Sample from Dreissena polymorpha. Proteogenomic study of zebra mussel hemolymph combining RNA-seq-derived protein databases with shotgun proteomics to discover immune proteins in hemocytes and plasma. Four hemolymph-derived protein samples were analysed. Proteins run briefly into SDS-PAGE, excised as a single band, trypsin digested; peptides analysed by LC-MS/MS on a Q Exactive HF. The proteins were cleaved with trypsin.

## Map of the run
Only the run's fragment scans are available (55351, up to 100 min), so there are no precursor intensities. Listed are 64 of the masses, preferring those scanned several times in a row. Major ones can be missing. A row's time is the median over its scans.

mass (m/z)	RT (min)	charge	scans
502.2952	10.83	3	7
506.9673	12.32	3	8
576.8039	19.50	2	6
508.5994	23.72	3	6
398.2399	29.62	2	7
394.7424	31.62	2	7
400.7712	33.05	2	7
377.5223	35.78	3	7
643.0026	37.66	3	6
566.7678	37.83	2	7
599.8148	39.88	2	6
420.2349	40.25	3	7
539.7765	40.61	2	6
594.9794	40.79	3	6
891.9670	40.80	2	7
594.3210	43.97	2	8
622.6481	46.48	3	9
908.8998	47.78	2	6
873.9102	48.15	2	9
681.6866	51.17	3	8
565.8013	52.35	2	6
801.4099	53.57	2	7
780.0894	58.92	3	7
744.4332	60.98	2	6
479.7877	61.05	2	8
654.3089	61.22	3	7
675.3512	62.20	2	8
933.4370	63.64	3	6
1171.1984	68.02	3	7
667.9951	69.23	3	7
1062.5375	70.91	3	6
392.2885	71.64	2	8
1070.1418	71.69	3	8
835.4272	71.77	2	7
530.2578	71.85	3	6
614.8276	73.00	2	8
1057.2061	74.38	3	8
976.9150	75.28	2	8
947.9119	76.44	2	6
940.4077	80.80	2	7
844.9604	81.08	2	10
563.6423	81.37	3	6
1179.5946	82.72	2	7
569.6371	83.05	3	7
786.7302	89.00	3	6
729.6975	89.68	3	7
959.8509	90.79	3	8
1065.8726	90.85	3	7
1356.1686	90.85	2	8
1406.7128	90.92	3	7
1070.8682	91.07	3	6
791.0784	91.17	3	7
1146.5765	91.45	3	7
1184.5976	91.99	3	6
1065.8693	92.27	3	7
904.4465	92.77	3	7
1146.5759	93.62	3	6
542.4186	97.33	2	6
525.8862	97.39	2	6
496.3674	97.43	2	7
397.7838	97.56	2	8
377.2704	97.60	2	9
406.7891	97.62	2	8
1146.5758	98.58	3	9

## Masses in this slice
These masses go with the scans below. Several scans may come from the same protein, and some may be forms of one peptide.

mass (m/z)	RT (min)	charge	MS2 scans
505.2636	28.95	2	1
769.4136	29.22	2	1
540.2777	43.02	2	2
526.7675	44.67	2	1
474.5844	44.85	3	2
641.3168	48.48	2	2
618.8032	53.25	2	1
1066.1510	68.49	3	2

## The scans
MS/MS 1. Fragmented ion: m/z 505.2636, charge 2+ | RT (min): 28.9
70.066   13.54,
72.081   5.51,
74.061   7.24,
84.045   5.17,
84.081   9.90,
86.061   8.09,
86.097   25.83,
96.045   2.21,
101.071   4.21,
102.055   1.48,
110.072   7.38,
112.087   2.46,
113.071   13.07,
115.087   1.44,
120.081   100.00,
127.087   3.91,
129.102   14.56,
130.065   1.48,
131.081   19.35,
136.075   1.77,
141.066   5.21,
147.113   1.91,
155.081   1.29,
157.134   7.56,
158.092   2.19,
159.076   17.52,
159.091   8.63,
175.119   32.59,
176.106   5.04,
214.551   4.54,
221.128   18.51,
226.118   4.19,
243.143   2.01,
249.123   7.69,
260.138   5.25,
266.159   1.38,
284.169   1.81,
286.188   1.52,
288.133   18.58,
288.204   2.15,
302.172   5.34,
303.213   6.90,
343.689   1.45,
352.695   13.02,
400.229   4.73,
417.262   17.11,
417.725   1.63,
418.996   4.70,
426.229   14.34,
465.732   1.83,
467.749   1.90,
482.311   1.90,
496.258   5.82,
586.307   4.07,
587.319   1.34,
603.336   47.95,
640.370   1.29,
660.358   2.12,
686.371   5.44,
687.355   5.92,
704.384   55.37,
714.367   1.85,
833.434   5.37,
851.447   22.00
Identified fragments:
| m/z | ion |
|---|---|
| 175.119 | y1 |
| 303.213 | y2 |
| 603.336 | y4 |
| 302.172 | y4²⁺ |
| 704.384 | y5 |
| 352.695 | y5²⁺ |
| 851.447 | y6 |
| 426.229 | y6²⁺ |
| 159.076 | b2 |
| 158.092 | y1-NH3 |
| 286.188 | y2-NH3 |
| 400.229 | y3-NH3 |
| 586.307 | y4-NH3 |
| 686.371 | y5-H2O |
| 687.355 | y5-NH3 |
| 343.689 | y5-H2O²⁺ |
| 833.434 | y6-H2O |
| 467.749 | y7-H2O²⁺ |
| 141.066 | b2-H2O |
| 288.133 | b3-H2O |
| 131.081 | a2 |
| 496.258 | prec-H2O²⁺ |
| 221.128 | TF-CO internal |
| 243.143 | NK internal |
| 249.123 | TF internal |
| 74.061 | immonium T |
| 84.081 | immonium K-NH3 |
| 112.087 | immonium R-NH3 |
| 120.081 | immonium F |
| 159.091 | immonium W |
Proposed peptide: GTFTWNKR
Confidence: almost certain
Could also be: none
Protein: Secreted protein (DPMN_123999, A0A9D4GVC5)

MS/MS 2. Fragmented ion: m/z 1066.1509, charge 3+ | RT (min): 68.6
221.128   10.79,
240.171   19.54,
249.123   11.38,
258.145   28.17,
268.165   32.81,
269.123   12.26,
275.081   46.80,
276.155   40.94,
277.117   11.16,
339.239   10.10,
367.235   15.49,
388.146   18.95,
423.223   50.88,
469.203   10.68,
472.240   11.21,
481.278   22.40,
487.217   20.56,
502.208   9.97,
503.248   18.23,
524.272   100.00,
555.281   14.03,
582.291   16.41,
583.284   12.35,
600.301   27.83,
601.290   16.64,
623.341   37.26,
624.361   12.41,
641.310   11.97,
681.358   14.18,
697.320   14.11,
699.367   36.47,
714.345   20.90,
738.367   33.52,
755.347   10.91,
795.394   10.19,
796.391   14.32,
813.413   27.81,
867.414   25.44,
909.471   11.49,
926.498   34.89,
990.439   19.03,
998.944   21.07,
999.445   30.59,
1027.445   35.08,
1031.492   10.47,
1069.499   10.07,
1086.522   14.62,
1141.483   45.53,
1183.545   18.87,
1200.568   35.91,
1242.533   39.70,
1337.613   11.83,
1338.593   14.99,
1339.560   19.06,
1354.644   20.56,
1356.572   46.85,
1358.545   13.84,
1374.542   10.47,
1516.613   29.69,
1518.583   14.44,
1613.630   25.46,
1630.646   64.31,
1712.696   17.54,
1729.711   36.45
Identified fragments:
| m/z | ion |
|---|---|
| 276.155 | y2 |
| 423.223 | y3 |
| 524.272 | y4 |
| 623.341 | y5 |
| 738.367 | y6 |
| 867.414 | y7 |
| 1027.445 | y8 |
| 1141.483 | y9 |
| 1242.533 | y10 |
| 1356.572 | y11 |
| 1516.613 | y12 |
| 1630.646 | y13 |
| 1729.711 | y14 |
| 998.944 | y17²⁺ |
| 472.240 | b5 |
| 600.301 | b6 |
| 699.367 | b7 |
| 813.413 | b8 |
| 926.498 | b9 |
| 1086.522 | b10 |
| 1200.568 | b11 |
| 1354.644 | b13 |
| 258.145 | y2-H2O |
| 1339.560 | y11-NH3 |
| 1613.630 | y13-NH3 |
| 1712.696 | y14-NH3 |
| 582.291 | b6-H2O |
| 681.358 | b7-H2O |
| 795.394 | b8-H2O |
| 796.391 | b8-NH3 |
| 909.471 | b9-NH3 |
| 1069.499 | b10-NH3 |
| 1183.545 | b11-NH3 |
| 1337.613 | b13-NH3 |
| 221.128 | TF-CO internal |
| 249.123 | TF internal |
| 268.165 | PGI internal |
| 269.123 | NPG internal |
| 275.081 | C(cam)N internal |
| 277.117 | FE internal |
| 367.235 | PGIV internal |
| 388.146 | SGDQ internal |
| 481.278 | PGIVN internal |
| 502.208 | NLC(cam)N internal |
| 641.310 | PGIVNC(cam) internal |
| 999.445 | y17²⁺ 13C |
Proposed peptide: VLSGDQVNLC(cam)NPGIVNC(cam)NTNC(cam)EDVTFEK
Confidence: almost certain
Could also be: none
Protein: Secreted protein (DPMN_123999, A0A9D4GVC5)

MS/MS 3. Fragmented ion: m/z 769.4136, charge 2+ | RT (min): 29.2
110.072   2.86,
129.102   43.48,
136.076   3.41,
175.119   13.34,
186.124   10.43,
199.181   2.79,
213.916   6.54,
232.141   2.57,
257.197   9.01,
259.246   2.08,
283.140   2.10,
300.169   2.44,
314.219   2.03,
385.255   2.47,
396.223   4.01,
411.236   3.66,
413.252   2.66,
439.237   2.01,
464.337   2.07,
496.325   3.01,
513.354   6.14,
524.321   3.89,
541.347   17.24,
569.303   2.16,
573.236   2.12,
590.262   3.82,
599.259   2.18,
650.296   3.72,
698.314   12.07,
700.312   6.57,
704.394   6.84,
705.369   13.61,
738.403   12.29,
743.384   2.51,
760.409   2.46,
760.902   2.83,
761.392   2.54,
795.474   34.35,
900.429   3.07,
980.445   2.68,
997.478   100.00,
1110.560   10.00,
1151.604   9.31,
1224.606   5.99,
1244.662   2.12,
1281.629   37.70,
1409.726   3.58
Identified fragments:
| m/z | ion |
|---|---|
| 175.119 | y1 |
| 439.237 | y3 |
| 599.259 | y4 |
| 700.312 | y5 |
| 900.429 | y7 |
| 997.478 | y8 |
| 1110.560 | y9 |
| 1224.606 | y10 |
| 1281.629 | y11 |
| 1409.726 | y12 |
| 705.369 | y12²⁺ |
| 257.197 | b2 |
| 314.219 | b3 |
| 541.347 | b5 |
| 980.445 | y8-NH3 |
| 411.236 | b4-NH3 |
| 524.321 | b5-NH3 |
| 513.354 | a5 |
| 760.409 | prec-H2O²⁺ |
| 760.902 | prec-NH3²⁺ |
| 186.124 | KG internal |
| 300.169 | KGN internal |
| 413.252 | KGNL internal |
| 136.076 | immonium Y |
Proposed peptide: KKGNLPSITC(cam)TYR
Confidence: almost certain
Could also be: none
Protein: Secreted protein (DPMN_123999, A0A9D4GVC5)

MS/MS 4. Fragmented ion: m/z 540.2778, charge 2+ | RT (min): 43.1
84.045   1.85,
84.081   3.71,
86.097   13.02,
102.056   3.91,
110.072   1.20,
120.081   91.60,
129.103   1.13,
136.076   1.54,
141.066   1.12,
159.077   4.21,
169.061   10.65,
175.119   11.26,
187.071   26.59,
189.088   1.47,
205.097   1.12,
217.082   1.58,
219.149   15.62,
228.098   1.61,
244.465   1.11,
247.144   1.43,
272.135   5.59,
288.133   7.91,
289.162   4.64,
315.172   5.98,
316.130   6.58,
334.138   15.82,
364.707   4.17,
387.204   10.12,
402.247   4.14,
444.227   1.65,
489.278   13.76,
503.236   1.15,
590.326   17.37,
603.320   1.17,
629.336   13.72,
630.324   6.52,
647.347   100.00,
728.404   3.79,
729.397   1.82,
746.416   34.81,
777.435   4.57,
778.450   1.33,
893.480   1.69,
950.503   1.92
Identified fragments:
| m/z | ion |
|---|---|
| 175.119 | y1 |
| 289.162 | y2 |
| 402.247 | y3 |
| 489.278 | y4 |
| 590.326 | y5 |
| 647.347 | y6 |
| 746.416 | y7 |
| 893.480 | y8 |
| 950.503 | y9 |
| 187.071 | b2 |
| 334.138 | b3 |
| 272.135 | y2-NH3 |
| 629.336 | y6-H2O |
| 630.324 | y6-NH3 |
| 315.172 | y6-H2O²⁺ |
| 728.404 | y7-H2O |
| 364.707 | y7-H2O²⁺ |
| 169.061 | b2-H2O |
| 316.130 | b3-H2O |
| 102.056 | a1 |
| 159.077 | a2 |
| 189.088 | TS internal |
| 205.097 | GF internal |
| 219.149 | FV-CO internal |
| 247.144 | FV internal |
| 84.045 | immonium E-H2O |
| 86.097 | immonium L/I |
| 120.081 | immonium F |
Proposed peptide: EGFVGTSLNR
Confidence: almost certain
Could also be: none
Protein: Secreted protein (DPMN_123999, A0A9D4GVC5)

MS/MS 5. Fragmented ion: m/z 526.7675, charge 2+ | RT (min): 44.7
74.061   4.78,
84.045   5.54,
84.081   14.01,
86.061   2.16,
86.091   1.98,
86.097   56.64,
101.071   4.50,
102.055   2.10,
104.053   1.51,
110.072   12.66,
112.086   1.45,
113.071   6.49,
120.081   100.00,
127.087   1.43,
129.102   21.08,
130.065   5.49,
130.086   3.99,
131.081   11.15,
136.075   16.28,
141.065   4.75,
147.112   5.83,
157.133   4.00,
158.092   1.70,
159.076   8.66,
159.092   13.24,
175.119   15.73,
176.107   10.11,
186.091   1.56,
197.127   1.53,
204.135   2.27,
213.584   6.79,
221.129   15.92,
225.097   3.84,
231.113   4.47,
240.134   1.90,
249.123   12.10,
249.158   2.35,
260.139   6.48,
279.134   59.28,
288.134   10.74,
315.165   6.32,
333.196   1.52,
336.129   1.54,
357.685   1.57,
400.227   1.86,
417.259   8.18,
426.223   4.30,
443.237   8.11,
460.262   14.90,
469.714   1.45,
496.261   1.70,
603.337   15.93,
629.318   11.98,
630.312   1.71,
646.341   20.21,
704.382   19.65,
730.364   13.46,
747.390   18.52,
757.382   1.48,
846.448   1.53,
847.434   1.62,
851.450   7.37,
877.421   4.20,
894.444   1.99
Compared with scan 1, this peptide measures about 43.01 Da heavier. The peaks in common include scan 1's b2 and y1. Shifted by that mass: that scan's y4 to 646.341, y5 to 747.390.
Identified fragments:
| m/z | ion |
|---|---|
| 175.119 | y1 |
| 460.262 | y3 |
| 646.341 | y4 |
| 747.390 | y5 |
| 159.076 | b2 |
| 158.092 | y1-NH3 |
| 443.237 | y3-NH3 |
| 629.318 | y4-NH3 |
| 315.165 | y4-NH3²⁺ |
| 730.364 | y5-NH3 |
| 877.421 | y6-NH3 |
| 141.065 | b2-H2O |
| 288.134 | b3-H2O |
| 131.081 | a2 |
| 221.129 | TF-CO internal |
| 231.113 | TF-H2O internal |
| 249.123 | TF internal |
| 74.061 | immonium T |
| 112.086 | immonium R-NH3 |
| 120.081 | immonium F |
| 159.092 | immonium W |
Proposed peptide: GTFTWNK(carb)R
Confidence: highly likely
Could also be: none
Protein: Secreted protein (DPMN_123999, A0A9D4GVC5)

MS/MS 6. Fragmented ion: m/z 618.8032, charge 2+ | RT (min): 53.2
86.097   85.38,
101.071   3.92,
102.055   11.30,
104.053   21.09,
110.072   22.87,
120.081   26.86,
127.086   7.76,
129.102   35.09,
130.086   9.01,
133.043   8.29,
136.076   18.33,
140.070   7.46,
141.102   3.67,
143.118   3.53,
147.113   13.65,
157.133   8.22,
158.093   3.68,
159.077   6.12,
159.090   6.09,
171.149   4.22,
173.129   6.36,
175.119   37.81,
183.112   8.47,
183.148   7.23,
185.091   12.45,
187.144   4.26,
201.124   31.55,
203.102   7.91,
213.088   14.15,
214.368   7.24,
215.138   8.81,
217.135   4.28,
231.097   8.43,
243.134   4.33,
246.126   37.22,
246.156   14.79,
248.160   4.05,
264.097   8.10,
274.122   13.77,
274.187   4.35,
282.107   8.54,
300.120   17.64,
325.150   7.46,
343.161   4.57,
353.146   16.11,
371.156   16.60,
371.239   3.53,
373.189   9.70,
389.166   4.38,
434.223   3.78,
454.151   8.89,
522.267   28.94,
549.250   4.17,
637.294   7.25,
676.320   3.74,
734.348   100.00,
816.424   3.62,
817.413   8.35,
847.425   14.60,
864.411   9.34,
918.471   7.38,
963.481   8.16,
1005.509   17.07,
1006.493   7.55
Identified fragments:
| m/z | ion |
|---|---|
| 147.113 | y1 |
| 248.160 | y2 |
| 434.223 | y4 |
| 549.250 | y5 |
| 864.411 | y8 |
| 963.481 | y9 |
| 274.122 | b2 |
| 373.189 | b3 |
| 129.102 | y1-H2O |
| 130.086 | y1-NH3 |
| 133.043 | a1 |
| 246.126 | a2 |
| 86.097 | immonium L/I |
| 102.055 | immonium E |
| 104.053 | immonium M |
Proposed peptide: C(cam)LVMAIDGETK
Confidence: almost certain
Could also be: none
Protein: Snurportin-1 (DPMN_113051, A0A9D4KHK3)

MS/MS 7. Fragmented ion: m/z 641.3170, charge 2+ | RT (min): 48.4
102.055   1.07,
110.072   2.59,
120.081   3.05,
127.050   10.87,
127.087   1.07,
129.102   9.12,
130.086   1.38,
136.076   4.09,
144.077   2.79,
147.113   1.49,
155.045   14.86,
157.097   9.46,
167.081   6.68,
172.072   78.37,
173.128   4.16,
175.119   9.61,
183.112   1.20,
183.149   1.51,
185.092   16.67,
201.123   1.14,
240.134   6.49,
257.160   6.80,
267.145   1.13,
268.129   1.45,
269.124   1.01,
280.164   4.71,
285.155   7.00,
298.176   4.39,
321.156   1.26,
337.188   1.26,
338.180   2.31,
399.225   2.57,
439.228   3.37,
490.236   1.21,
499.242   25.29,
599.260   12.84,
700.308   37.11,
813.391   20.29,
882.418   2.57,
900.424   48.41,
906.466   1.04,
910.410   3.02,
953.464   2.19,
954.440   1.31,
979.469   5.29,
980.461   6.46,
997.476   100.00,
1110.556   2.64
Compared with scan 3, this peptide measures about 256.19 Da lighter. The peaks in common include that scan's y1, y3, y4, y5, y7, y8 and y9. Moved by the same mass: that scan's b5 to 285.155 (b3 here).
Identified fragments:
| m/z | ion |
|---|---|
| 175.119 | y1 |
| 338.180 | y2 |
| 439.228 | y3 |
| 599.260 | y4 |
| 700.308 | y5 |
| 813.391 | y6 |
| 900.424 | y7 |
| 997.476 | y8 |
| 499.242 | y8²⁺ |
| 1110.556 | y9 |
| 172.072 | b2 |
| 285.155 | b3 |
| 321.156 | y2-NH3 |
| 882.418 | y7-H2O |
| 979.469 | y8-H2O |
| 490.236 | y8-H2O²⁺ |
| 155.045 | b2-NH3 |
| 267.145 | b3-H2O |
| 268.129 | b3-NH3 |
| 144.077 | a2 |
| 257.160 | a3 |
| 157.097 | PS-CO internal |
| 167.081 | PS-H2O internal |
| 173.128 | SI-CO internal |
| 183.112 | SI-H2O internal |
| 185.092 | PS internal |
| 201.123 | SI internal |
| 280.164 | LPS-H2O internal |
| 298.176 | LPS internal |
| 399.225 | PSIT internal |
| 136.076 | immonium Y |
Proposed peptide: GNLPSITC(cam)TYR
Confidence: almost certain
Could also be: none
Protein: Secreted protein (DPMN_123999, A0A9D4GVC5)

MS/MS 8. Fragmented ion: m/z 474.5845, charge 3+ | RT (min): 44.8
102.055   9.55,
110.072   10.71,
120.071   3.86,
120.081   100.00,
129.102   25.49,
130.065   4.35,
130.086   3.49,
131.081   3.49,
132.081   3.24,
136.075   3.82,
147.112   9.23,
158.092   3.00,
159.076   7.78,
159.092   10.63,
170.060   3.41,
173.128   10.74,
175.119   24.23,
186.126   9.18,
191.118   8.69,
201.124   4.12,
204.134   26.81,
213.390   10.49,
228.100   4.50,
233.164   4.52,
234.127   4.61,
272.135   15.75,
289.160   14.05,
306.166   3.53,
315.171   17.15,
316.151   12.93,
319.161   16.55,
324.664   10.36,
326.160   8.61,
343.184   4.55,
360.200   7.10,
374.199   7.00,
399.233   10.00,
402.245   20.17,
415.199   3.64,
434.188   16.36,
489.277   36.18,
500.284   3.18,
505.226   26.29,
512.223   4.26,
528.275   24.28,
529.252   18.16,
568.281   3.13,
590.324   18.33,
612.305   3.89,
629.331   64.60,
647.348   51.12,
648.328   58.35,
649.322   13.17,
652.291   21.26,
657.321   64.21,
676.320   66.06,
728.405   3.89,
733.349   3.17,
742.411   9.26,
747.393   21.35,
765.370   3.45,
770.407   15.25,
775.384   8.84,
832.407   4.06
Relative to scan 4, this peptide measures about 342.19 Da heavier. Recurring here: scan 4's y1, y2, y3, y4, y5 and y6. Shifted by that mass: that scan's b2 to 529.252 (b4 here), b3 to 676.320 (b5 here).
Identified fragments:
| m/z | ion |
|---|---|
| 175.119 | y1 |
| 289.160 | y2 |
| 402.245 | y3 |
| 489.277 | y4 |
| 590.324 | y5 |
| 647.348 | y6 |
| 343.184 | b2 |
| 529.252 | b4 |
| 676.320 | b5 |
| 775.384 | b6 |
| 832.407 | b7 |
| 158.092 | y1-NH3 |
| 272.135 | y2-NH3 |
| 629.331 | y6-H2O |
| 315.171 | y6-H2O²⁺ |
| 728.405 | y7-H2O |
| 326.160 | b2-NH3 |
| 512.223 | b4-NH3 |
| 648.328 | a5 |
| 747.393 | a6 |
| 131.081 | GT-CO internal |
| 159.076 | GT internal |
| 173.128 | SL-CO internal |
| 201.124 | SL internal |
| 102.055 | immonium E |
| 120.081 | immonium F |
| 159.092 | immonium W |
Proposed peptide: WREGFVGTSLNR
Confidence: highly likely
Could also be: none
Protein: Secreted protein (DPMN_123999, A0A9D4GVC5)
Probably mixed in: RIEEELFADDGK [z=3] - y1 147.112, y2 204.134, y3 319.161, b3 399.233, y4 434.188, y5 505.226, b4 528.275, y6 652.291, b5 657.321, b6 770.407

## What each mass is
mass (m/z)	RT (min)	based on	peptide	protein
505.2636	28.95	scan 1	GTFTWNKR	Secreted protein (A0A9D4GVC5)
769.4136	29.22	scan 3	KKGNLPSITC(cam)TYR	Secreted protein (A0A9D4GVC5)
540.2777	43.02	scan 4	EGFVGTSLNR	Secreted protein (A0A9D4GVC5)
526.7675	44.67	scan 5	GTFTWNK(carb)R	Secreted protein (A0A9D4GVC5)
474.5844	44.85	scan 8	WREGFVGTSLNR	Secreted protein (A0A9D4GVC5)
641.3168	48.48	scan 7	GNLPSITC(cam)TYR	Secreted protein (A0A9D4GVC5)
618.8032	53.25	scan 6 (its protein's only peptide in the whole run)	C(cam)LVMAIDGETK	Snurportin-1 (A0A9D4KHK3) (rests on one peptide)
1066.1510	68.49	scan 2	VLSGDQVNLC(cam)NPGIVNC(cam)NTNC(cam)EDVTFEK	Secreted protein (A0A9D4GVC5)

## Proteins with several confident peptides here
- Scans 1, 2, 3, 4, 5, 7 and 8: 6 peptides of Secreted protein (DPMN_123999, A0A9D4GVC5). These scans cover residues 29-36, 40-51, 59-71 and 95-122 of its 144 residues.